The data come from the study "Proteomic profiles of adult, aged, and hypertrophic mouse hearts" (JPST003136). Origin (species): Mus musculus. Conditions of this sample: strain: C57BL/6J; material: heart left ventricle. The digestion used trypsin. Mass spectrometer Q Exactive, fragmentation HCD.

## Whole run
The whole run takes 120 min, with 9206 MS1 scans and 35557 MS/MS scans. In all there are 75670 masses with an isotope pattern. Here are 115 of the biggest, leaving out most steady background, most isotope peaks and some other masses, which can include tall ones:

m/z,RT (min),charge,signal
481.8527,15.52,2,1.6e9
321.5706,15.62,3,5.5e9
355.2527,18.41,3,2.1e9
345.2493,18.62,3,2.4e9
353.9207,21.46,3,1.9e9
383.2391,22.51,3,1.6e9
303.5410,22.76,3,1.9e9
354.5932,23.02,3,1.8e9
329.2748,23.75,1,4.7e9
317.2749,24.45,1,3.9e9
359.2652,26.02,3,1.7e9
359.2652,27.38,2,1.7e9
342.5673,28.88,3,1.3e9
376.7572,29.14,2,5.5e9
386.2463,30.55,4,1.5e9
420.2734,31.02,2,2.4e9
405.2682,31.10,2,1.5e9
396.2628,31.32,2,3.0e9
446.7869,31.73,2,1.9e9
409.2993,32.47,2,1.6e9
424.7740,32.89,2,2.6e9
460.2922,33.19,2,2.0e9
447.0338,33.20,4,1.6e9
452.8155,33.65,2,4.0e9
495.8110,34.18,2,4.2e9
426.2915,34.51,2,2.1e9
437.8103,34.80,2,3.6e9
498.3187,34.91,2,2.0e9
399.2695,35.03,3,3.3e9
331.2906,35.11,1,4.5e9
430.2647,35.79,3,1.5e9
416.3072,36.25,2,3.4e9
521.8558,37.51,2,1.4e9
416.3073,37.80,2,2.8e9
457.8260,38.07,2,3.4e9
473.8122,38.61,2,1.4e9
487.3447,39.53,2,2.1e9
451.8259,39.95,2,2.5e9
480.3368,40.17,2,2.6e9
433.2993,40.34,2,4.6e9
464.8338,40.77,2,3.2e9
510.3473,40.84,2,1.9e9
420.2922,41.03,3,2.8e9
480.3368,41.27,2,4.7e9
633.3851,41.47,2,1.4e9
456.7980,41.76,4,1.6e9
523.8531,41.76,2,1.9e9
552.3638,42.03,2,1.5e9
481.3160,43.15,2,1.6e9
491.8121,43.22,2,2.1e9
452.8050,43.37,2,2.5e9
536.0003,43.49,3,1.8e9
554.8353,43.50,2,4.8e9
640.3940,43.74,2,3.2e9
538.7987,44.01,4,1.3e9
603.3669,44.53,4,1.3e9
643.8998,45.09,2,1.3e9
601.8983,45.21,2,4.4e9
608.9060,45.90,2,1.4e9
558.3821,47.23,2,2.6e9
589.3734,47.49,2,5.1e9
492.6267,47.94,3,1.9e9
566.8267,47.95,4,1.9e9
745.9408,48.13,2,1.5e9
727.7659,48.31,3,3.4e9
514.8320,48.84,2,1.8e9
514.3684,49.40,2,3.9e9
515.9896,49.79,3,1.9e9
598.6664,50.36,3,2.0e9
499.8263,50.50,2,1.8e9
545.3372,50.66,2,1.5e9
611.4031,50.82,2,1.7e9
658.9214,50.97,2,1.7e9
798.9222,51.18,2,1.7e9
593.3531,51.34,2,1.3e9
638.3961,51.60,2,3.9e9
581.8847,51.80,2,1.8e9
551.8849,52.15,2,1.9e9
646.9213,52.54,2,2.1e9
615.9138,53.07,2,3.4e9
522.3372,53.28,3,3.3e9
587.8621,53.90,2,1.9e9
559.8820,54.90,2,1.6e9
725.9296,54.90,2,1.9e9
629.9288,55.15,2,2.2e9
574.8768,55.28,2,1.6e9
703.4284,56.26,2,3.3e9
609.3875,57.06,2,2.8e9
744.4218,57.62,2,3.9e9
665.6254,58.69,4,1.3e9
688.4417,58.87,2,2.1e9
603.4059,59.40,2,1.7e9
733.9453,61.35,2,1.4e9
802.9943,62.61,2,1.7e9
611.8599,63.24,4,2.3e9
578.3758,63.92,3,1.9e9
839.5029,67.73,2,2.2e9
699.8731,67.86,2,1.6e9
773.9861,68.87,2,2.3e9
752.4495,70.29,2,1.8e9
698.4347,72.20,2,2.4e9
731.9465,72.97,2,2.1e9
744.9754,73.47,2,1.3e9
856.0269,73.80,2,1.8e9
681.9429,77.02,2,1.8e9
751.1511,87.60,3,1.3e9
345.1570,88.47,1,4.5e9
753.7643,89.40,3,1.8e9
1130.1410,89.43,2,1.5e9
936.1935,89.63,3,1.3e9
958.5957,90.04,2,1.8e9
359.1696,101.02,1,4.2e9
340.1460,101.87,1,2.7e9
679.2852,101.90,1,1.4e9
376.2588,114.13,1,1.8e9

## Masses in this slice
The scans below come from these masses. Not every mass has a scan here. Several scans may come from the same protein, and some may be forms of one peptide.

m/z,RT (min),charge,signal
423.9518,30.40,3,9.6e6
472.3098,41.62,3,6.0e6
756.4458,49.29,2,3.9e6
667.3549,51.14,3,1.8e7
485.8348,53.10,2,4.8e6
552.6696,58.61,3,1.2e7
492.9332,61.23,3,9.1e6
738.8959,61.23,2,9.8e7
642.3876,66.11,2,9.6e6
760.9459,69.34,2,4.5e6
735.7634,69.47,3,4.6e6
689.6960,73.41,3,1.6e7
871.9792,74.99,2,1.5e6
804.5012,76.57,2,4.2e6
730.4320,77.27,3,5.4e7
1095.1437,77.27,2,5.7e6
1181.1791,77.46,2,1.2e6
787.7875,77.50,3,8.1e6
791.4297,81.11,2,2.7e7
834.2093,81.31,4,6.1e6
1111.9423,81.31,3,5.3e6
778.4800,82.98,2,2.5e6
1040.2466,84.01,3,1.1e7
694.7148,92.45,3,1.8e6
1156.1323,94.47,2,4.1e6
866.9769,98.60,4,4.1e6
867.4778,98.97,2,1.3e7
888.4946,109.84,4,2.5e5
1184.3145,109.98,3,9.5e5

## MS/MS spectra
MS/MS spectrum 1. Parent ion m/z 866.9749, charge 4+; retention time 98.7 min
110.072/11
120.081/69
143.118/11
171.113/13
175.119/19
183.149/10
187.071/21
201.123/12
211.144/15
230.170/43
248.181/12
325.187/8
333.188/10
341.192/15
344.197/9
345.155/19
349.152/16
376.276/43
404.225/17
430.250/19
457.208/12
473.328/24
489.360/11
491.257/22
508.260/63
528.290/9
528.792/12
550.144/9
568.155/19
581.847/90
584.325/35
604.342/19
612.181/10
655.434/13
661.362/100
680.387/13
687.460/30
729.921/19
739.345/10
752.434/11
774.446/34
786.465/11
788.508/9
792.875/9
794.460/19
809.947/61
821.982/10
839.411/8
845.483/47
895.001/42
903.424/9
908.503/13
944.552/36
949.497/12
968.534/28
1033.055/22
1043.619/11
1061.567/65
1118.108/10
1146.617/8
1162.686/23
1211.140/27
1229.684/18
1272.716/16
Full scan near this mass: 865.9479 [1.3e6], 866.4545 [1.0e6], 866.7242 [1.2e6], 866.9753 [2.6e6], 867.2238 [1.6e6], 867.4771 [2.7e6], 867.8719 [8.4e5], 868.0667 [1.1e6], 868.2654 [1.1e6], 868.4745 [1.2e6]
Match: (tmt)-YDPSLK(tmt)PPFDIGFEGIGEVVALGLSASAR selected as M+1
Est. probability: 99%
Protein: Prostaglandin reductase-3 (Ptgr3, Q8BGC4)
Peak labels: 661.362 (y7); 581.847 (b6++); 120.081 (imm(F)); 1061.567 (b15++); 508.260 (b2); 809.947 (b10++); 845.483 (y9); 230.170 (intact tag); 895.001 (b12++); 944.552 (y10); 774.446 (y8); 968.534 (b13++); 1211.140 (b18++); 1162.686 (b6); 1033.055 (b14++); 491.257 (y5); 187.071 (EG internal); 175.119 (y1); 604.342 (y6); 1229.684 (y13); 404.225 (y4); 171.113 (IG internal); 655.434 (PSLK(tmt) internal); 457.208 (PPFD internal); 201.123 (SL internal); 1043.619 (y11); 143.118 (IG-CO internal); 752.434 (b9++); 333.188 (y3); 1118.108 (b16++); 1146.617 (b17++)

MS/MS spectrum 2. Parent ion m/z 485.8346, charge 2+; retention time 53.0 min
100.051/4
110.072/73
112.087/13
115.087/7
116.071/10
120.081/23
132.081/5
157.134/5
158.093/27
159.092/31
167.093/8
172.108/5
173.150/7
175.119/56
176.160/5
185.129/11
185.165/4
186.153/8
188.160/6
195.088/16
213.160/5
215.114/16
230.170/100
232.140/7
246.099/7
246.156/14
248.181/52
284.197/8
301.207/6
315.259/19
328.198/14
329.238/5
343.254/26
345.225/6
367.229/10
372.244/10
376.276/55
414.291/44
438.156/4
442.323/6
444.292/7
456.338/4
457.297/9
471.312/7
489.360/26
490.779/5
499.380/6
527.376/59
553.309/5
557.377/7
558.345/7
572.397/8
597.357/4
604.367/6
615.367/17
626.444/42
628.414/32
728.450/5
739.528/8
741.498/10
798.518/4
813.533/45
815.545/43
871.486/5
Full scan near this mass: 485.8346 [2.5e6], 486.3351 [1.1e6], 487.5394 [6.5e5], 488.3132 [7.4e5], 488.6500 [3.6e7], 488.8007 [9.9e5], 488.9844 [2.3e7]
Match: (tmt)-IAIVLGR
Est. probability: 99%
Protein: Acyl-CoA dehydrogenase family member 11 (Acad11, Q80XL6) (or a close relative)
Peak labels: 230.170 (intact tag); 527.376 (b3); 175.119 (y1); 414.291 (b2); 626.444 (b4); 628.414 (y6); 158.093 (y1-NH3); 343.254 (b1); 315.259 (a1); 215.114 (y2-NH3); 328.198 (y3-NH3); 112.087 (imm(R-NH3)); 739.528 (b5); 284.197 (AIV internal); 444.292 (y4); 232.140 (y2); 557.377 (y5); 345.225 (y3); 499.380 (a3)

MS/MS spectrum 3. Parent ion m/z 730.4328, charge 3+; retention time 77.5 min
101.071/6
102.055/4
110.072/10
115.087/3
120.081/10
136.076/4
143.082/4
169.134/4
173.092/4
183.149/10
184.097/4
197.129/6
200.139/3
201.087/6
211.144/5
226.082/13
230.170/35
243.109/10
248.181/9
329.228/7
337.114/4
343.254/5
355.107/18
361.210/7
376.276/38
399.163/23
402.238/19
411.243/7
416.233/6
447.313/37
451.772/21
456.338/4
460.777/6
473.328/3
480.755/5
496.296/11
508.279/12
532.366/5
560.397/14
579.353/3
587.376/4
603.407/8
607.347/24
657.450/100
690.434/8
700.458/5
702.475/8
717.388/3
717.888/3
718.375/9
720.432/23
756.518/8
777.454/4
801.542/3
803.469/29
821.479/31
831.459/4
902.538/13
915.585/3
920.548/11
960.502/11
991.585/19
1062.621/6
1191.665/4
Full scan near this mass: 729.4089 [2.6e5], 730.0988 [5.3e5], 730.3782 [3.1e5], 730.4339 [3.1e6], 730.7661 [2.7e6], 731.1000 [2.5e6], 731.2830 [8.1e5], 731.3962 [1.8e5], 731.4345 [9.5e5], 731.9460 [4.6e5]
Match: (tmt)-MFVLTVAAENQVPLAK(tmt)
Est. probability: 99%
Protein: Cadherin-2 (Cdh2, P15116)
Peak labels: 657.450 (y4); 376.276 (y1); 447.313 (y2); 230.170 (intact tag); 821.479 (b5); 803.469 (b5-H2O); 607.347 (b3); 720.432 (b4); 991.585 (b7); 560.397 (y3); 902.538 (b6-H2O); 508.279 (b2); 920.548 (b6); 120.081 (imm(F)); 183.149 (PL-CO internal); 243.109 (NQ internal); 756.518 (y5); 329.228 (y4++); 361.210 (b1); 201.087 (AE internal); 1062.621 (b8); 197.129 (VP internal); 101.071 (imm(Q)); 211.144 (PL internal); 143.082 (AA internal); 102.055 (imm(E)); 1191.665 (b9); 169.134 (VP-CO internal); 173.092 (AE-CO internal); 115.087 (AA-CO internal); 579.353 (a3)

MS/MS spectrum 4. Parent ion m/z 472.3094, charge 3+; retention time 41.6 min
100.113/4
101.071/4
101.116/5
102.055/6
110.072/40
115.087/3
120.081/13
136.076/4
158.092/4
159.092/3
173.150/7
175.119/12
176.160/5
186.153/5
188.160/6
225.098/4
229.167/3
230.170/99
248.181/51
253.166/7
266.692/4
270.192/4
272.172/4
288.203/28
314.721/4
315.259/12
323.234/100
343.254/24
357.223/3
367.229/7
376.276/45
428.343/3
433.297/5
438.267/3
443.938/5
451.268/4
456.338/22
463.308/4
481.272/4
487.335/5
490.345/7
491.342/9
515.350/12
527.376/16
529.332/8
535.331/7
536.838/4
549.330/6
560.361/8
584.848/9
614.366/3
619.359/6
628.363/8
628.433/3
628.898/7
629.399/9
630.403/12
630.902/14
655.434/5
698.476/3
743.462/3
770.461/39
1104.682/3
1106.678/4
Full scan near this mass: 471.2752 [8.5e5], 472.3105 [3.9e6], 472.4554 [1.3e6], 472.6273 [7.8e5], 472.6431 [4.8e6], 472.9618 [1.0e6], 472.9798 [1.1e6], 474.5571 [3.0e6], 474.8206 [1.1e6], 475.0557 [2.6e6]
Match: (tmt)-LLAQDIRK(tmt)
Est. probability: 99%
Protein: Epoxide hydrolase 1 (Ephx1, Q9D379)
Peak labels: 323.234 (y3++); 230.170 (intact tag); 376.276 (y1); 770.461 (b5); 343.254 (b1); 456.338 (b2); 527.376 (b3); 315.259 (a1); 515.350 (y2-NH3); 655.434 (b4); 536.838 (y7++); 266.692 (y2++); 101.071 (imm(Q)); 314.721 (y3-NH3++); 743.462 (y4-NH3); 628.433 (y3-NH3); 428.343 (a2)

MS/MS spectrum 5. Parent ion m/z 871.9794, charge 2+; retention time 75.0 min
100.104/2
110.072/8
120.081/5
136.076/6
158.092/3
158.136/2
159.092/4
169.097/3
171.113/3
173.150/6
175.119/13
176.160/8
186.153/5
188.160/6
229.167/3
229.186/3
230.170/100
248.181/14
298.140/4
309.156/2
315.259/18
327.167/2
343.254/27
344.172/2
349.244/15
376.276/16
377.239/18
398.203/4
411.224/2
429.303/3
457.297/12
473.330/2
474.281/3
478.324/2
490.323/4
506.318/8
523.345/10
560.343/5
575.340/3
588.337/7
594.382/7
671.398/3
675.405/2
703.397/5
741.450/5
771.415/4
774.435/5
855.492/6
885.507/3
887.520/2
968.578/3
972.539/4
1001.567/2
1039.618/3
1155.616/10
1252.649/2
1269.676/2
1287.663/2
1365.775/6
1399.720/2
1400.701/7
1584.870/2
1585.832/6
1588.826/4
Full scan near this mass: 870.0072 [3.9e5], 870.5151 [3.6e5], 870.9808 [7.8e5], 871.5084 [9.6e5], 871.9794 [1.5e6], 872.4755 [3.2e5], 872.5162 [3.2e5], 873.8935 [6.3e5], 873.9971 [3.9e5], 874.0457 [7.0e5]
Match: (tmt)-INMPSLSPAELWR
Est. probability: 99%
Protein: Probable proline--tRNA ligase, mitochondrial (Pars2, Q8CFI5)
Peak labels: 230.170 (intact tag); 343.254 (b1); 315.259 (a1); 175.119 (y1); 457.297 (b2); 1155.616 (y10); 588.337 (b3); 1400.701 (y12); 560.343 (a3); 972.539 (b7); 159.092 (imm(W)); 298.140 (PAE internal); 771.415 (y6); 474.281 (y3); 429.303 (a2); 885.507 (b6); 158.092 (y1-NH3); 344.172 (y2-NH3); 411.224 (PAEL internal); 1252.649 (b10-NH3); 1269.676 (b10)

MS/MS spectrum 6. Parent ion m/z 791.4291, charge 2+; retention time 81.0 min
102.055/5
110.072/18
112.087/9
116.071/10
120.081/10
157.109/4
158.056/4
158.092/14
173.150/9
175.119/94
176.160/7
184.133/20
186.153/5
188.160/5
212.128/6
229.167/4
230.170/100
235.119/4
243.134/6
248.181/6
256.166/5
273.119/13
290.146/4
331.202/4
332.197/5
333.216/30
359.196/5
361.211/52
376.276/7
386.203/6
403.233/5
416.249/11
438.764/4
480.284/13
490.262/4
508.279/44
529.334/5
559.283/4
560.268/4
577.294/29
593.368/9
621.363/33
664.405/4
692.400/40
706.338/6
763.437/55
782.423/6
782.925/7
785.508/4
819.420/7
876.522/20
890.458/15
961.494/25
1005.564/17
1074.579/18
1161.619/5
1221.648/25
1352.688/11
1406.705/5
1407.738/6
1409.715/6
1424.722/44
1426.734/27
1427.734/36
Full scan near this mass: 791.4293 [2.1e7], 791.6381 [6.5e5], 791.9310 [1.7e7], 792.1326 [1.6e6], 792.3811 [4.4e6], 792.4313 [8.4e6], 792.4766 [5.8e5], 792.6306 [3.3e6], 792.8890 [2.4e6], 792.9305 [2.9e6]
Match: (tmt)-MFLAALESSLDR
Est. probability: 99%
Protein: Tripartite motif-containing protein 72 (Trim72, Q1XH17)
Peak labels: 230.170 (intact tag); 175.119 (y1); 763.437 (b5); 361.211 (b1); 508.279 (b2); 692.400 (b4); 621.363 (b3); 333.216 (a1); 577.294 (y5); 1221.648 (y11); 961.494 (y9); 876.522 (b6); 1074.579 (y10); 1005.564 (b7); 890.458 (y8); 158.092 (y1-NH3); 273.119 (y2-NH3); 480.284 (a2); 120.081 (imm(F)); 593.368 (a3); 112.087 (imm(R-NH3)); 819.420 (y7); 782.925 (parent-H2O++ isotope); 1407.738 (b11); 386.203 (y3-NH3); 243.134 (LE internal); 706.338 (y6); 782.423 (parent-H2O++); 256.166 (LAA internal); 1161.619 (b9-H2O); 102.055 (imm(E)); 332.197 (FLA internal); 403.233 (y3); 290.146 (y2); 157.109 (y1-H2O); 664.405 (a4); 490.262 (y4); 560.268 (y5-NH3); 559.283 (y5-H2O)

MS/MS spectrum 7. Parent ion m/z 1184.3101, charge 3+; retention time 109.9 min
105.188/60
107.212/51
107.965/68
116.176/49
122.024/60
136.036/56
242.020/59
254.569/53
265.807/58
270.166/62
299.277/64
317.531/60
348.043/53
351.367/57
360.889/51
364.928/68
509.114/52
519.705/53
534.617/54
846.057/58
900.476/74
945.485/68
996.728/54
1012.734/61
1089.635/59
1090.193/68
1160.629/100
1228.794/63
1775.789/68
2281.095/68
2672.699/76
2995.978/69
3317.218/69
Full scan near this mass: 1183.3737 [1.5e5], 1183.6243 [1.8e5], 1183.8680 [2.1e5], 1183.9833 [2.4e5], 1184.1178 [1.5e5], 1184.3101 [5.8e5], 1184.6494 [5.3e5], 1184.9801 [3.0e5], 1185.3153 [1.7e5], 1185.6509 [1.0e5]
Match: (tmt)-AEGLWNLFLPAVSGLSQVDYALIAEETGK(tmt) selected as M+1
Est. probability: 40%
Also possible: (tmt)-AEGLWNLFLPAVSGLSQ(deam)VDYALIAEETGK(tmt) (confidence 20%); another sequence or form (confidence 40%)
The extra dalton could be deamidation or an isotope peak.
Protein: Acyl-CoA dehydrogenase family member 11 (Acad11, Q80XL6), if the peptide is right
Peak labels for the first candidate: 1160.629 (b8); 900.476 (b6); 1089.635 (y8)

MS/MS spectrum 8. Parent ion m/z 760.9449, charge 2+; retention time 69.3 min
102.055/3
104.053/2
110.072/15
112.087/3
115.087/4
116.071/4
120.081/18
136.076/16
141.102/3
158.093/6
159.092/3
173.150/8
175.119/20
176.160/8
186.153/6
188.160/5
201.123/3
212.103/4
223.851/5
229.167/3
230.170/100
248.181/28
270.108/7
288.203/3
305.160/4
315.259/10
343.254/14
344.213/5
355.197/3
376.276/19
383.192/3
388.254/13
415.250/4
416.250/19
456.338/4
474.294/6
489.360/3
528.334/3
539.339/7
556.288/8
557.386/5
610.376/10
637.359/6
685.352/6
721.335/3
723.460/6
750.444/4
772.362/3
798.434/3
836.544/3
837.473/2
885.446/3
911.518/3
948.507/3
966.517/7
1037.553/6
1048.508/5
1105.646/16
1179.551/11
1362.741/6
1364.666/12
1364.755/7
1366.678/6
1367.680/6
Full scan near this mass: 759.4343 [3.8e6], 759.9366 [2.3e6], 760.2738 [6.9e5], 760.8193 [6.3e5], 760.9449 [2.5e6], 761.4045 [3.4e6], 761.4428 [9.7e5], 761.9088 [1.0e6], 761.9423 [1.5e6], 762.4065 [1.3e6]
Match: (tmt)-WPGDILAYK(tmt)
Est. probability: 99%
Protein: ATP-binding cassette sub-family F member 2 (Abcf2, Q99LE6)
Peak labels: 230.170 (intact tag); 376.276 (y1); 416.250 (b1); 1105.646 (y8); 136.076 (imm(Y)); 388.254 (a1); 610.376 (y3); 270.108 (PGD internal); 539.339 (y2); 685.352 (b4); 723.460 (y4); 836.544 (y5); 383.192 (PGDI internal); 798.434 (b5); 159.092 (imm(W)); 911.518 (b6)
Probably co-isolated: (tmt)-IMYLSEAYFR/2 at m/z 761.40, with 175.119 (y1); 474.294 (b2); 556.288 (y4); 637.359 (b3); 750.444 (b4); 772.362 (y6); 837.473 (b5); 885.446 (y7); 966.517 (b6); 1037.553 (b7); 1048.508 (y8); 1179.551 (y9)

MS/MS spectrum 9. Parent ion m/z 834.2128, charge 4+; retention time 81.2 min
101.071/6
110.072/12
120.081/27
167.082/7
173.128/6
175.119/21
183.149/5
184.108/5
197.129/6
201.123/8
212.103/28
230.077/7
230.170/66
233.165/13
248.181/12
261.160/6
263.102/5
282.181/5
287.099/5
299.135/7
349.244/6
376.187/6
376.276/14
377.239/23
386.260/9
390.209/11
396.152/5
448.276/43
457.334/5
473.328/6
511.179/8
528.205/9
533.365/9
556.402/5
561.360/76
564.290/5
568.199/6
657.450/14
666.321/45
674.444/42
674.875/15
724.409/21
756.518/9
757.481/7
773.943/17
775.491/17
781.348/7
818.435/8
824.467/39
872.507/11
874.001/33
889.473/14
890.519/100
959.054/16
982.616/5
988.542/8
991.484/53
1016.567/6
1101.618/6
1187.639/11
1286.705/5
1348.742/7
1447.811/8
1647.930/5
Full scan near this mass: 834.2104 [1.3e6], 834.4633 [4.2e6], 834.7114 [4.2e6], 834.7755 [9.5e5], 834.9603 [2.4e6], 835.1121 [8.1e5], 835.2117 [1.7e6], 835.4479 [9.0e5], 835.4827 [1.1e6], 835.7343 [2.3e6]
Match: (tmt)-FAILTDPNSNDGLVTVVK(tmt)PIDFETNR
Est. probability: 90%
Protein: Cadherin-2 (Cdh2, P15116)
Peak labels: 890.519 (b6); 561.360 (b3); 230.170 (intact tag); 991.484 (y8); 666.321 (y5); 448.276 (b2); 674.444 (b4); 824.467 (y12++); 874.001 (y13++); 212.103 (PN internal); 120.081 (imm(F)); 377.239 (b1); 724.409 (y10++); 175.119 (y1); 775.491 (b5); 773.943 (y11++); 959.054 (y15++); 674.875 (y9++); 657.450 (TVVK(tmt) internal); 390.209 (y3); 872.507 (b6-H2O); 533.365 (a3); 528.205 (PNSND internal); 1447.811 (y10); 201.123 (VT internal); 757.481 (b5-H2O); 781.348 (y6); 1348.742 (y9); 299.135 (PNS internal); 230.077 (ND internal); 376.187 (IDF internal); 1101.618 (b8); 1016.567 (y16++); 349.244 (a1); 173.128 (VT-CO internal); 457.334 (VK(tmt) internal); 287.099 (NDG internal); 184.108 (PN-CO internal); 556.402 (VVK(tmt) internal); 263.102 (DF internal); 1647.930 (y12)

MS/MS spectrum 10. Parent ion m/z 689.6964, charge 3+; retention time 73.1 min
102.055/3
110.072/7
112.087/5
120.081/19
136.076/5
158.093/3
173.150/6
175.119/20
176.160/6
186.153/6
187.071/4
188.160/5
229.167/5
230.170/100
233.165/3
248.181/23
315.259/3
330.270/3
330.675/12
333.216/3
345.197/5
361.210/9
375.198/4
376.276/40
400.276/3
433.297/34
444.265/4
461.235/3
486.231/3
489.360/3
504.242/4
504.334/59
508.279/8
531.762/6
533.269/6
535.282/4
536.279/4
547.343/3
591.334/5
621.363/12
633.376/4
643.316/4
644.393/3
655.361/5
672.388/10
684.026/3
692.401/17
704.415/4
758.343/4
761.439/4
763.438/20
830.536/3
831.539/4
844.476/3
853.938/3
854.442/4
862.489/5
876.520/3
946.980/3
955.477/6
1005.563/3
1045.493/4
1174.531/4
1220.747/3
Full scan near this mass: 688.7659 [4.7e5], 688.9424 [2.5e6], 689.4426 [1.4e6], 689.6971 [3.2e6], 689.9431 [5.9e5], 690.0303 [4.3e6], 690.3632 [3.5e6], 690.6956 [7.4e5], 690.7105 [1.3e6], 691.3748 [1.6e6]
Compared with scan 6, this peptide measures about 485.22 Da heavier. Shared peaks include scan 6's b1, b2, b3, b4, b5, b6, b7 and y1.
Match: (tmt)-MFLAALESSLDREAER
Est. probability: 99%
Protein: Tripartite motif-containing protein 72 (Trim72, Q1XH17)
Peak labels: 230.170 (intact tag); 175.119 (y1); 763.438 (b5); 120.081 (imm(F)); 692.401 (b4); 621.363 (b3); 330.675 (y5++); 361.210 (b1); 508.279 (b2); 531.762 (y9++); 112.087 (imm(R-NH3)); 1045.493 (y9-NH3); 375.198 (y3); 504.242 (y4); 758.343 (y6-NH3); 643.316 (y5-NH3); 854.442 (y15++ isotope); 1174.531 (y10-NH3); 946.980 (b15++); 876.520 (b6); 1005.563 (b7); 333.216 (a1); 853.938 (y15++); 102.055 (imm(E)); 486.231 (y4-H2O); 158.093 (y1-NH3); 684.026 (parent-NH3+++)

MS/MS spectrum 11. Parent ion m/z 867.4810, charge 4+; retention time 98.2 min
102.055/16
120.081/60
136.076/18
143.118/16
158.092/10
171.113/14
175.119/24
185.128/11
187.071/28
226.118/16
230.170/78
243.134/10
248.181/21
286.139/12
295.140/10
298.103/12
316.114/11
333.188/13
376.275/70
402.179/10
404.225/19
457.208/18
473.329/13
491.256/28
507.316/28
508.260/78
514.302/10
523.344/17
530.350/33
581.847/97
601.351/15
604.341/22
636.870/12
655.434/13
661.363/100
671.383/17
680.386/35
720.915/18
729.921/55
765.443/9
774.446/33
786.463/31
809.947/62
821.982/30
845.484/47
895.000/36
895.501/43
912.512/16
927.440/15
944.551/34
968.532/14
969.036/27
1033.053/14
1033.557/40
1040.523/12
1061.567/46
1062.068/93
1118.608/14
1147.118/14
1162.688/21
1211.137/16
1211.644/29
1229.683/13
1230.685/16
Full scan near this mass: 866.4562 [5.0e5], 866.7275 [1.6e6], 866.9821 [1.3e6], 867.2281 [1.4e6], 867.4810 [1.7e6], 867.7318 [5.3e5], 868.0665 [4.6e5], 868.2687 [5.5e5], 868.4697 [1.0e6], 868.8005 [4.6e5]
Match: (tmt)-YDPSLK(tmt)PPFDIGFEGIGEVVALGLSASAR selected as M+3
Est. probability: 99%
Protein: Prostaglandin reductase-3 (Ptgr3, Q8BGC4)
Peak labels: 661.363 (y7); 581.847 (b6++); 1062.068 (b15++ isotope); 230.170 (intact tag); 508.260 (b2); 809.947 (b10++); 120.081 (imm(F)); 845.484 (y9); 1061.567 (b15++); 895.501 (b12++ isotope); 1033.557 (b14++ isotope); 895.000 (b12++); 944.551 (y10); 774.446 (y8); 1211.644 (b18++ isotope); 187.071 (EG internal); 491.256 (y5); 969.036 (b13++ isotope); 175.119 (y1); 604.341 (y6); 1162.688 (b6); 404.225 (y4); 136.076 (imm(Y)); 457.208 (PPFD internal); 1211.137 (b18++); 1230.685 (y13 isotope); 102.055 (imm(E)); 143.118 (IG-CO internal); 1033.053 (b14++); 171.113 (IG internal); 968.532 (b13++); 655.434 (PSLK(tmt) internal); 333.188 (y3); 1229.683 (y13); 286.139 (DIG internal); 185.128 (AL internal); 158.092 (y1-NH3)

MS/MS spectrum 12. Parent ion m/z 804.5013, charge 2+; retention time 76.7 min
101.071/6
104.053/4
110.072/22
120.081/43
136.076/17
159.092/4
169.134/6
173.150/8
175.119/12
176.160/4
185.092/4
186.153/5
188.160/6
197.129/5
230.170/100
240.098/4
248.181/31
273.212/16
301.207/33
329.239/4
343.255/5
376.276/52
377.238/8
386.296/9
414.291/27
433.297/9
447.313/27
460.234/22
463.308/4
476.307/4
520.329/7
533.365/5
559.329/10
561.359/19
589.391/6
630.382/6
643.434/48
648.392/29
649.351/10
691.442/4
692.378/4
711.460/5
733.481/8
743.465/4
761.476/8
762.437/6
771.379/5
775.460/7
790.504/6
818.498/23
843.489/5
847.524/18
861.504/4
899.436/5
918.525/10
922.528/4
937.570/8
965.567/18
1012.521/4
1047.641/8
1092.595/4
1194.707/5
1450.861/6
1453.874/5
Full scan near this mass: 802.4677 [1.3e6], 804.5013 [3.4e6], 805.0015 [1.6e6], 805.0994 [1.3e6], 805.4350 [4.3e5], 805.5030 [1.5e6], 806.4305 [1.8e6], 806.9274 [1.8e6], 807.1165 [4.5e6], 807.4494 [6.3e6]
Match: (tmt)-ALFSIGFPVAK(tmt)
Est. probability: 99%
Protein: Acyl-CoA dehydrogenase family member 11 (Acad11, Q80XL6)
Peak labels: 230.170 (intact tag); 376.276 (y1); 643.434 (y4); 120.081 (imm(F)); 301.207 (b1); 648.392 (b4); 414.291 (b2); 447.313 (y2); 818.498 (b6); 561.359 (b3); 847.524 (y6); 965.567 (b7); 273.212 (a1); 386.296 (a2); 937.570 (a7); 761.476 (b5); 733.481 (a5); 1047.641 (y8); 169.134 (PV-CO internal); 630.382 (b4-H2O); 790.504 (y5); 533.365 (a3); 197.129 (PV internal); 1194.707 (y9); 743.465 (b5-H2O)

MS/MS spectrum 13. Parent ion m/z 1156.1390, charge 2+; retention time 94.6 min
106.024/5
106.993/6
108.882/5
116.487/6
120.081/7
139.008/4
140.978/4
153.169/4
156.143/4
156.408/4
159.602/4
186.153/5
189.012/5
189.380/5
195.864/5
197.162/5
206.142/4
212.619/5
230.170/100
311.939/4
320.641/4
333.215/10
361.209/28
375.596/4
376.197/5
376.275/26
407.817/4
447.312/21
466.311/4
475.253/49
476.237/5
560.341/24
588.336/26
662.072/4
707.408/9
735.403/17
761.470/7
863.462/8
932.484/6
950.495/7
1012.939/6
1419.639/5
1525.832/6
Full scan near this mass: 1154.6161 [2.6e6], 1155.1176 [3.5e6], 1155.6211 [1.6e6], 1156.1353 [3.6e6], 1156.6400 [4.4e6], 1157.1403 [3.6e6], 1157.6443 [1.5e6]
Match: (tmt)-MNLFQSITSALDNSLAK(tmt)
Est. probability: 99%
Protein: 2-oxoisovalerate dehydrogenase subunit beta, mitochondrial (Bckdhb, Q6P3A8)
Peak labels: 230.170 (intact tag); 475.253 (b2); 361.209 (b1); 588.336 (b3); 376.275 (y1); 560.341 (a3); 447.312 (y2); 735.403 (b4); 333.215 (a1); 707.408 (a4); 863.462 (b5); 761.470 (y5); 950.495 (b6); 120.081 (imm(F)); 932.484 (b6-H2O)

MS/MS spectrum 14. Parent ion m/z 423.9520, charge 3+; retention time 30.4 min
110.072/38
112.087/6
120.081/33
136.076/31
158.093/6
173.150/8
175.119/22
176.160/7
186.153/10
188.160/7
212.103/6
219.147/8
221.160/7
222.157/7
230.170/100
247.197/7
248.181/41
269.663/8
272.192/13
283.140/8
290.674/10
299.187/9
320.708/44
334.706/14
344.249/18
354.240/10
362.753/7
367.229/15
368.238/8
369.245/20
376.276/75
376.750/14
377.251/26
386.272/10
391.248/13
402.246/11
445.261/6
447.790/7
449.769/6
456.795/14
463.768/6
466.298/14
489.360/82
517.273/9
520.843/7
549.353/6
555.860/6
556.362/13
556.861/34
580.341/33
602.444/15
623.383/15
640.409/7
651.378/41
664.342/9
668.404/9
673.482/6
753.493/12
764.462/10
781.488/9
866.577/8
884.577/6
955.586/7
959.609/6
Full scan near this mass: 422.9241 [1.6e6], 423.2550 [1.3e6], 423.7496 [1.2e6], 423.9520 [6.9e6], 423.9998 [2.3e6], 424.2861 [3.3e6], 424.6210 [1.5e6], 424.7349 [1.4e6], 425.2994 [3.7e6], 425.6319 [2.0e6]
Match: (tmt)-RPNAILK(tmt)
Est. probability: 99%
Protein: MAP kinase-activated protein kinase 2 (Mapkapk2, P49138)
Peak labels: 230.170 (intact tag); 489.360 (y2); 376.276 (y1); 651.378 (b4-NH3); 580.341 (b3-NH3); 602.444 (y3); 466.298 (b2-NH3); 334.706 (b4++); 391.248 (b5++); 753.493 (a5); 290.674 (b3-NH3++); 764.462 (b5-NH3); 386.272 (b1); 781.488 (b5); 668.404 (b4); 299.187 (b3++); 283.140 (PNA internal); 640.409 (a4); 447.790 (b6++); 673.482 (y4); 884.577 (y6); 112.087 (imm(R-NH3))

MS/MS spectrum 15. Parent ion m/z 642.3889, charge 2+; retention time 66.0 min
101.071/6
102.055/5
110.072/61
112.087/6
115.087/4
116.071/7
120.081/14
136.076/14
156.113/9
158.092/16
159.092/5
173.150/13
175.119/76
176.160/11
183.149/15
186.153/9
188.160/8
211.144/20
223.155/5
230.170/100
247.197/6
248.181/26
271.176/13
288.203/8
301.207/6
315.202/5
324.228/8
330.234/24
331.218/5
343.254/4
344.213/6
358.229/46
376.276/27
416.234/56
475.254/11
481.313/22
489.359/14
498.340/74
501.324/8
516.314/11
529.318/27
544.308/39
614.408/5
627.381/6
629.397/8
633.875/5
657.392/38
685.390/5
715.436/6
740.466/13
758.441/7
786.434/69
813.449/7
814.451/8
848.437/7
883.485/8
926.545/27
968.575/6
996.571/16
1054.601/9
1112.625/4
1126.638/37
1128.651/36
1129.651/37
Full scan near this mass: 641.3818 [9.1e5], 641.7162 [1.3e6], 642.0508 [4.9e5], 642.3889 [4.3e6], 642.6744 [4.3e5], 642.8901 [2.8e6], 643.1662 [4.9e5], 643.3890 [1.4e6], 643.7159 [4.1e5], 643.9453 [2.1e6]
Match: (tmt)-QWLEPLLR
Est. probability: 99%
Protein: Acyl-CoA dehydrogenase family member 11 (Acad11, Q80XL6)
Peak labels: 230.170 (intact tag); 175.119 (y1); 498.340 (y4); 786.434 (b4); 358.229 (b1); 544.308 (b2); 657.392 (b3); 926.545 (y7); 330.234 (a1); 481.313 (y4-NH3); 211.144 (PL internal); 996.571 (b6); 158.092 (y1-NH3); 183.149 (PL-CO internal); 740.466 (y6); 271.176 (y2-NH3); 516.314 (a2); 324.228 (PLL internal); 288.203 (y2); 883.485 (b5); 629.397 (a3); 758.441 (a4); 101.071 (imm(Q)); 627.381 (y5); 112.087 (imm(R-NH3)); 968.575 (a6); 159.092 (imm(W)); 102.055 (imm(E)); 633.875 (parent-NH3++)

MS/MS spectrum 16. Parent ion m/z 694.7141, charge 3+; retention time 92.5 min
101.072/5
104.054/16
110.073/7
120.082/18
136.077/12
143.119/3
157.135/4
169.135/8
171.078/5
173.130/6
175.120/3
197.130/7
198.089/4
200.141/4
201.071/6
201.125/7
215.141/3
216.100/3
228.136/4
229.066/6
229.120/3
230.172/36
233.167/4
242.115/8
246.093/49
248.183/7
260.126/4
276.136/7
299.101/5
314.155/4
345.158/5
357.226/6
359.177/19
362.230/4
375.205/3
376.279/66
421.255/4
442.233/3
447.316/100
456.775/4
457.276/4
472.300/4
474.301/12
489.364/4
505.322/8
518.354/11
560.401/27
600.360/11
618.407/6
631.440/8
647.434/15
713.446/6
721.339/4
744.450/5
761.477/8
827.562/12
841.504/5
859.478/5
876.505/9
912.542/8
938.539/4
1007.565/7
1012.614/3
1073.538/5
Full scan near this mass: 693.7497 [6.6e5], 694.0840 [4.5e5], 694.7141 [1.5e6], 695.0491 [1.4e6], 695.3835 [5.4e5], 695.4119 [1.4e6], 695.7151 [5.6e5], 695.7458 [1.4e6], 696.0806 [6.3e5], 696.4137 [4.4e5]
Relative to scan 13, this peptide measures about 229.14 Da lighter. The peaks in common include that scan's y1, y2 and y5. Shifted by that mass: scan 13's b6 to 721.339.
Match: MNLFQSITSALDNSLAK(tmt)
Est. probability: 90%
Protein: 2-oxoisovalerate dehydrogenase subunit beta, mitochondrial (Bckdhb, Q6P3A8)
Peak labels: 447.316 (y2); 376.279 (y1); 246.093 (b2); 230.172 (intact tag); 560.401 (y3); 359.177 (b3); 120.082 (imm(F)); 104.054 (imm(M)); 647.434 (y4); 876.505 (y6); 761.477 (y5); 242.115 (TSA-H2O internal); 276.136 (FQ internal); 197.130 (IT-H2O internal); 201.125 (SI internal); 173.130 (SI-CO internal); 229.066 (b2-NH3); 859.478 (y6-NH3); 101.072 (imm(Q)); 744.450 (y5-NH3); 228.136 (NL internal); 260.126 (TSA internal); 200.141 (NL-CO internal); 721.339 (b6); 198.089 (QS-H2O internal); 375.205 (NLF internal); 229.120 (LD internal); 216.100 (QS internal); 215.141 (IT internal)

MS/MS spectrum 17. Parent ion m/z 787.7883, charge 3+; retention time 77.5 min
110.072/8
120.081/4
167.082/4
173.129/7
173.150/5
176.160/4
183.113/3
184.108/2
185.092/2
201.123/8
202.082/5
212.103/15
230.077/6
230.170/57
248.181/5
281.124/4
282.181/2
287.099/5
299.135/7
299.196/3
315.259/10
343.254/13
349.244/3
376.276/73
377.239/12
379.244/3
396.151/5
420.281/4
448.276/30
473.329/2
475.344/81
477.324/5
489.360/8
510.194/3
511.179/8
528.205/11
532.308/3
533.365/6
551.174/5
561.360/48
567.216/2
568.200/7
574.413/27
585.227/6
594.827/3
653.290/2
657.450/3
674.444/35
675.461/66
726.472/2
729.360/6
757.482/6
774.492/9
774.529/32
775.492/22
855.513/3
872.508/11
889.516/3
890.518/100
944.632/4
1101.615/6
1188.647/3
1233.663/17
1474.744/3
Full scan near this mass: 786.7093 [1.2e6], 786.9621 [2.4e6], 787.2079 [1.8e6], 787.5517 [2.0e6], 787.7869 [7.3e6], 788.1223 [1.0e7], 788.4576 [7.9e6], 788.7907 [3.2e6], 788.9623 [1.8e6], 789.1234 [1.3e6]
Compared with scan 9, the neutral mass is about 972.48 Da lighter. Recurring here: scan 9's b1, b2, b3, b4, b5, b6 and b8. Moved by the same mass: that scan's y10 to 475.344 (y2 here), y12 to 675.461 (y4 here).
Match: (tmt)-FAILTDPNSNDGLVTVVK(tmt)
Est. probability: 99%
Protein: Cadherin-2 (Cdh2, P15116)
Peak labels: 890.518 (b6); 475.344 (y2); 376.276 (y1); 675.461 (y4); 230.170 (intact tag); 561.360 (b3); 674.444 (b4); 774.529 (y5); 448.276 (b2); 574.413 (y3); 775.492 (b5); 212.103 (PN internal); 377.239 (b1); 872.508 (b6-H2O); 528.205 (PNSND internal); 201.123 (VT internal); 299.135 (PNS internal); 173.129 (VT-CO internal); 585.227 (PNSNDG internal); 533.365 (a3); 757.482 (b5-H2O); 1101.615 (b8); 230.077 (ND internal); 287.099 (NDG internal); 202.082 (NS internal); 281.124 (PNS-H2O internal); 120.081 (imm(F)); 944.632 (y7); 420.281 (a2); 1474.744 (b12); 183.113 (VT-H2O internal); 349.244 (a1); 1188.647 (b9); 657.450 (y4-H2O); 184.108 (PN-CO internal)

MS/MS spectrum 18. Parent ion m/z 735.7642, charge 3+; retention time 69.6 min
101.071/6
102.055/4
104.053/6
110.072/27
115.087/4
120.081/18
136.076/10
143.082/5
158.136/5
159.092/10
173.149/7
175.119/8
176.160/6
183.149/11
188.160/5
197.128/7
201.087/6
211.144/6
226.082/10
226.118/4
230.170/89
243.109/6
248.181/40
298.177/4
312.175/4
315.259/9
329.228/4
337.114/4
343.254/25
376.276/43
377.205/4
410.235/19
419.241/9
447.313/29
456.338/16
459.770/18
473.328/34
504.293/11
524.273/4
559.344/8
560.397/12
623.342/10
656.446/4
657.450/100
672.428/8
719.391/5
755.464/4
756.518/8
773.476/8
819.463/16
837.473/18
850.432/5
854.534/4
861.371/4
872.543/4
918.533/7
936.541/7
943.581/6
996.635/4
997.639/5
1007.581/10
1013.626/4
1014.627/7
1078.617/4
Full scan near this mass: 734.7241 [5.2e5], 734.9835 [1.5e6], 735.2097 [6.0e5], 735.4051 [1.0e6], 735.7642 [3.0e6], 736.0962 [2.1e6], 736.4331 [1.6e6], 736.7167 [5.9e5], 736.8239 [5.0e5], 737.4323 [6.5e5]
Relative to scan 3, the neutral mass is about 15.99 Da heavier. Shared peaks include scan 3's y1, y2, y3, y4, y4++ and y5. Shifted by that mass: that scan's b1 to 377.205, b2 to 524.273, b3 to 623.342, b5 to 837.473, b6 to 936.541.
Match: (tmt)-M(ox)FVLTVAAENQVPLAK(tmt)
Est. probability: 99%
Protein: Cadherin-2 (Cdh2, P15116)
Peak labels: 657.450 (y4); 230.170 (intact tag); 376.276 (y1); 447.313 (y2); 837.473 (b5); 120.081 (imm(F)); 819.463 (b5-H2O); 560.397 (y3); 623.342 (b3); 1007.581 (b7); 773.476 (b5-CH4SO); 672.428 (b4-CH4SO); 559.344 (b3-CH4SO); 756.518 (y5); 936.541 (b6); 918.533 (b6-H2O); 943.581 (b7-CH4SO); 101.071 (imm(Q)); 104.053 (imm(M)); 102.055 (imm(E)); 872.543 (b6-CH4SO); 329.228 (y4++); 377.205 (b1); 524.273 (b2); 1078.617 (b8)

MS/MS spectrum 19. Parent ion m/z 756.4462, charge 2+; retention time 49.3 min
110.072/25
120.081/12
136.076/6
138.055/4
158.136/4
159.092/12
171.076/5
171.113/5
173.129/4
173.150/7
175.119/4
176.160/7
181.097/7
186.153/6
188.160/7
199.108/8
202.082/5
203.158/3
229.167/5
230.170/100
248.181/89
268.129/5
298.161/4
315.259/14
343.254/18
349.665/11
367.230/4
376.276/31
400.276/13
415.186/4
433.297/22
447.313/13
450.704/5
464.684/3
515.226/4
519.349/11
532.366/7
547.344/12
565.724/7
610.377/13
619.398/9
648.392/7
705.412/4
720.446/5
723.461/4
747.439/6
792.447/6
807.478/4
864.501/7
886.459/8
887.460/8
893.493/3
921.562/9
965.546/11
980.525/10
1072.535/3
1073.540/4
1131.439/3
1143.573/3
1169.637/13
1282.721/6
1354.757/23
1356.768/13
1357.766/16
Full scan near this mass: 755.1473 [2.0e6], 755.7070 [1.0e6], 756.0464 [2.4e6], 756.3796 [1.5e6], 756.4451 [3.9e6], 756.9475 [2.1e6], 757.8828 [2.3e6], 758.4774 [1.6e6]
Match: (tmt)-LGFTGSTSVGK(tmt)
Est. probability: 99%
Protein: Mitochondrial 10-formyltetrahydrofolate dehydrogenase (Aldh1l2, Q8K009)
Peak labels: 230.170 (intact tag); 376.276 (y1); 433.297 (y2); 343.254 (b1); 315.259 (a1); 400.276 (b2); 1169.637 (y10); 120.081 (imm(F)); 547.344 (b3); 519.349 (a3); 965.546 (y8); 980.525 (b8); 619.398 (y4); 864.501 (y7); 648.392 (b4); 532.366 (y3); 792.447 (b6); 747.439 (parent-H2O++); 720.446 (y5); 807.478 (y6); 705.412 (b5); 893.493 (b7)

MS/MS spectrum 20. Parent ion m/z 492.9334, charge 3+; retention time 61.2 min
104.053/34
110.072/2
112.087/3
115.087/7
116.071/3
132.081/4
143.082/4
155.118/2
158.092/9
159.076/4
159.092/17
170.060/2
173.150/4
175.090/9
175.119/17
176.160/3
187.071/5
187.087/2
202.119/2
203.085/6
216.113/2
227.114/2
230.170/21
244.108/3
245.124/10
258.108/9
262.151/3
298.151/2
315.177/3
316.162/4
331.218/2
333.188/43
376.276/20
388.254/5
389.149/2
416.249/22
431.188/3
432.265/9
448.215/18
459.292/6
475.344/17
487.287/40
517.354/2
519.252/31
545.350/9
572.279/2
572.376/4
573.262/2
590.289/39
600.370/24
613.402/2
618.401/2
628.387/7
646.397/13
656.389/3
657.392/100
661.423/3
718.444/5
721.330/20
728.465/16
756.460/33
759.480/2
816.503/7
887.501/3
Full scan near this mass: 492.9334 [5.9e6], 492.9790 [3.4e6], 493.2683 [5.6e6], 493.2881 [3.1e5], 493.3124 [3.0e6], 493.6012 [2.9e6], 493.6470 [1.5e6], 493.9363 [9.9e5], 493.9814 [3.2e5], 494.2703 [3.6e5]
Match: (tmt)-WALGVMAADASR
Est. probability: 99%
Protein: Tripartite motif-containing protein 72 (Trim72, Q1XH17)
Peak labels: 657.392 (b4); 333.188 (y3); 487.287 (b2); 590.289 (y6); 104.053 (imm(M)); 756.460 (b5); 519.252 (y5); 600.370 (b3); 416.249 (b1); 230.170 (intact tag); 721.330 (y7); 448.215 (y4); 175.119 (y1); 159.092 (imm(W)); 728.465 (a5); 245.124 (y2-NH3); 158.092 (y1-NH3); 258.108 (AAD internal); 175.090 (MA-CO internal); 115.087 (AA-CO internal); 459.292 (a2); 203.085 (MA internal); 388.254 (a1); 187.071 (AD internal); 159.076 (AS internal); 316.162 (y3-NH3); 572.376 (a3); 143.082 (AA internal); 262.151 (y2); 315.177 (y3-H2O); 887.501 (b6); 431.188 (y4-NH3); 112.087 (imm(R-NH3)); 572.279 (y6-H2O); 389.149 (MAAD internal); 573.262 (y6-NH3)

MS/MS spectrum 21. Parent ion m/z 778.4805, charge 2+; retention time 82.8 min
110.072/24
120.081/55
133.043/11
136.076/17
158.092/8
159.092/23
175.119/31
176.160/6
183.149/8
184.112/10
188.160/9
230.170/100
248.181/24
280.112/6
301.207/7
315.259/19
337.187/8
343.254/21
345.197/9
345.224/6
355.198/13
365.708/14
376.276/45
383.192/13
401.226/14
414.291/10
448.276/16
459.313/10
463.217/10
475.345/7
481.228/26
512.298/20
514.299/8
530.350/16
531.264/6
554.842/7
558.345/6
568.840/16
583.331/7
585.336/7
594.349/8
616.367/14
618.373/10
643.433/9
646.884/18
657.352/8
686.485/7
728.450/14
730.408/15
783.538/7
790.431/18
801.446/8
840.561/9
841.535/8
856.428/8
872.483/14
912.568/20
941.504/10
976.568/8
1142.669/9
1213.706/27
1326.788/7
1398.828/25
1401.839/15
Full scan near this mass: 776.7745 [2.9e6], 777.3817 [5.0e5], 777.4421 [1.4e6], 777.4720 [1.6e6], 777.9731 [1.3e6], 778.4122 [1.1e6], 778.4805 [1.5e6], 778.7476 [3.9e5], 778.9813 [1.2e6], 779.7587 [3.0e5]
Match: (tmt)-IASGLGLAWIIGR
Est. probability: 99%
Protein: Glutathione S-transferase 3, mitochondrial (Mgst3, Q9CPU4)
Peak labels: 230.170 (intact tag); 175.119 (y1); 1213.706 (y12); 159.092 (imm(W)); 343.254 (b1); 912.568 (b8); 315.259 (a1); 530.350 (a4); 728.450 (b6); 414.291 (b2); 1142.669 (y11); 841.535 (b7); 158.092 (y1-NH3); 558.345 (b4); 345.224 (y3)

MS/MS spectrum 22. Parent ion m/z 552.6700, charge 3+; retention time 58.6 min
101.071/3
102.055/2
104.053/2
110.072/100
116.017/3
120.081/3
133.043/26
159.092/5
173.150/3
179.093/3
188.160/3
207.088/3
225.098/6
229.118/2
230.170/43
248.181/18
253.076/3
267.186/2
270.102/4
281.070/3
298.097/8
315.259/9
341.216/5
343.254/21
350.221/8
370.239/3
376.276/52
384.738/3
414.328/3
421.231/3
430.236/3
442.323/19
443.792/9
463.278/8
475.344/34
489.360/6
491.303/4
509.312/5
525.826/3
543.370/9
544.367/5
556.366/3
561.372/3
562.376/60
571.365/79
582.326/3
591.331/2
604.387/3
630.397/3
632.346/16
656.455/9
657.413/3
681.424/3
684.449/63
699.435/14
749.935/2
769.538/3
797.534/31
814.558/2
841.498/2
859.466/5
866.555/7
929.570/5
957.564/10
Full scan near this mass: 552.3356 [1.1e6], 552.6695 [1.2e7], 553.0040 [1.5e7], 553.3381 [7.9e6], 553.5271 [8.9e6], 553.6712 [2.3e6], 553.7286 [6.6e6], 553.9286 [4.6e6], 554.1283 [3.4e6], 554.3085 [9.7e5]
Match: (tmt)-LVELLC(cam)HSVK(tmt)
Est. probability: 99%
Protein: Podocalyxin (Podxl, Q9R0M4)
Peak labels: 110.072 (imm(H)); 571.365 (b3); 684.449 (b4); 562.376 (y3); 376.276 (y1); 230.170 (intact tag); 475.344 (y2); 797.534 (b5); 133.043 (imm(C(cam))); 343.254 (b1); 442.323 (b2); 699.435 (y4); 957.564 (b6); 543.370 (a3); 656.455 (a4); 315.259 (a1); 350.221 (y4++); 298.097 (C(cam)H internal); 225.098 (HS internal); 544.367 (y3-H2O); 859.466 (y5); 341.216 (y4-H2O++); 929.570 (a6); 270.102 (C(cam)H-CO internal); 414.328 (a2); 681.424 (y4-H2O); 769.538 (a5); 582.326 (b8-H2O++); 430.236 (y5++); 421.231 (y5-H2O++); 207.088 (HS-H2O internal); 229.118 (VE internal); 591.331 (b8++); 102.055 (imm(E))

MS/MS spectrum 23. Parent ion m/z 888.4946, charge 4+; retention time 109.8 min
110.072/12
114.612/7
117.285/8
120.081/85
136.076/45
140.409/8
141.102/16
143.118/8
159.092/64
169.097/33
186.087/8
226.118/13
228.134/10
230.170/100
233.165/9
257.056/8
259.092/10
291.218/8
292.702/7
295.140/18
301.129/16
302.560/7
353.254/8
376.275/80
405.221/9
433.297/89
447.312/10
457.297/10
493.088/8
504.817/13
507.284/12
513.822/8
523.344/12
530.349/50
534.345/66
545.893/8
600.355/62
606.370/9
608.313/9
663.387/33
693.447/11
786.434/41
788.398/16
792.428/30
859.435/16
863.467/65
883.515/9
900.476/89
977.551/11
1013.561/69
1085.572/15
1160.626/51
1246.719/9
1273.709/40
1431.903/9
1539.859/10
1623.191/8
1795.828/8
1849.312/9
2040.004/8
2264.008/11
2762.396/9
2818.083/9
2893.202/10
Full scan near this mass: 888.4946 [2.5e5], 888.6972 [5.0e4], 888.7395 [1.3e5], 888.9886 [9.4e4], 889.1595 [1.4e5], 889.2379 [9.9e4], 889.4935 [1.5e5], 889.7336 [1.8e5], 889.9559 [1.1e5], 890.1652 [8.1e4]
Match: (tmt)-AEGLWNLFLPAVSGLSQVDYALIAEETGK(tmt) selected as M+1
Est. probability: 90%
Protein: Acyl-CoA dehydrogenase family member 11 (Acad11, Q80XL6)
Peak labels: 230.170 (intact tag); 433.297 (y2); 900.476 (b6); 120.081 (imm(F)); 376.275 (y1); 1013.561 (b7); 534.345 (y3); 863.467 (y6); 159.092 (imm(W)); 600.355 (b4); 1160.626 (b8); 136.076 (imm(Y)); 786.434 (b5); 1273.709 (b9); 169.097 (PA internal); 663.387 (y4); 792.428 (y5); 301.129 (WN internal); 141.102 (PA-CO internal); 228.134 (NL internal); 259.092 (EE internal)

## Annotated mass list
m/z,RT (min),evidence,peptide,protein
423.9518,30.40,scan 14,(tmt)-RPNAILK(tmt),Mapkapk2
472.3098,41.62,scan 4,(tmt)-LLAQDIRK(tmt),Ephx1
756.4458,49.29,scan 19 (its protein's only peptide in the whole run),(tmt)-LGFTGSTSVGK(tmt),Aldh1l2 (rests on one peptide)
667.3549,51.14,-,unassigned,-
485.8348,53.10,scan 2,(tmt)-IAIVLGR,Acad11 (or a close relative)
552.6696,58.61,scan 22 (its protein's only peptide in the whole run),(tmt)-LVELLC(cam)HSVK(tmt),Podxl (rests on one peptide)
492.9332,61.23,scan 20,(tmt)-WALGVMAADASR,Trim72
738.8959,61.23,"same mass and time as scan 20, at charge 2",(tmt)-WALGVMAADASR,Trim72
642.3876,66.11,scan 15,(tmt)-QWLEPLLR,Acad11
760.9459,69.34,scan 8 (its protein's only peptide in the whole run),(tmt)-WPGDILAYK(tmt),Abcf2 (rests on one peptide)
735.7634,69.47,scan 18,(tmt)-M(ox)FVLTVAAENQVPLAK(tmt),Cdh2
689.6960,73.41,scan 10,(tmt)-MFLAALESSLDREAER,Trim72
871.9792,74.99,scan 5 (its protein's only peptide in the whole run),(tmt)-INMPSLSPAELWR,Pars2 (rests on one peptide)
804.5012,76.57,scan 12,(tmt)-ALFSIGFPVAK(tmt),Acad11
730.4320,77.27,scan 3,(tmt)-MFVLTVAAENQVPLAK(tmt),Cdh2
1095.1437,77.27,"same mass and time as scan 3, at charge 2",(tmt)-MFVLTVAAENQVPLAK(tmt),Cdh2
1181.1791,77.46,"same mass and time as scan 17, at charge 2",(tmt)-FAILTDPNSNDGLVTVVK(tmt),Cdh2
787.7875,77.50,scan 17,(tmt)-FAILTDPNSNDGLVTVVK(tmt),Cdh2
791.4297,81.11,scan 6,(tmt)-MFLAALESSLDR,Trim72
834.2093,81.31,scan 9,(tmt)-FAILTDPNSNDGLVTVVK(tmt)PIDFETNR,Cdh2
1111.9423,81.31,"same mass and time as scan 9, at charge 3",(tmt)-FAILTDPNSNDGLVTVVK(tmt)PIDFETNR,Cdh2
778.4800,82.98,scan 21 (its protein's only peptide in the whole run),(tmt)-IASGLGLAWIIGR,Mgst3 (rests on one peptide)
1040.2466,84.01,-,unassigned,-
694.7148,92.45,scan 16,MNLFQSITSALDNSLAK(tmt),Bckdhb
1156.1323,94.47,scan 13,(tmt)-MNLFQSITSALDNSLAK(tmt),Bckdhb
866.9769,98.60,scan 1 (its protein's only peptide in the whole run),(tmt)-YDPSLK(tmt)PPFDIGFEGIGEVVALGLSASAR selected as M+1,Ptgr3 (rests on one peptide)
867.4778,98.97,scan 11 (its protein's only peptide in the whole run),(tmt)-YDPSLK(tmt)PPFDIGFEGIGEVVALGLSASAR selected as M+3,Ptgr3 (rests on one peptide)
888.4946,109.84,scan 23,(tmt)-AEGLWNLFLPAVSGLSQVDYALIAEETGK(tmt) selected as M+1,Acad11
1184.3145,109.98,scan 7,(tmt)-AEGLWNLFLPAVSGLSQVDYALIAEETGK(tmt) selected as M+1 (only a guess),"Acad11, if the peptide is right"

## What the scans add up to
- Scans 2, 12, 15 and 23: 4 peptides of Acyl-CoA dehydrogenase family member 11 (Acad11, Q80XL6). These scans cover residues 91-101, 429-457, 489-496 and 548-554 of its 779 residues. 1 of the peptides could also come from a close relative. Scan 7 may belong here too.
- Scans 3, 9, 17 and 18: 3 peptides of Cadherin-2 (Cdh2, P15116). These scans cover residues 431-472 of its 906 residues.
- Scans 6, 10 and 20: 3 peptides of Tripartite motif-containing protein 72 (Trim72, Q1XH17). These scans cover residues 181-196 and 357-368 of its 477 residues.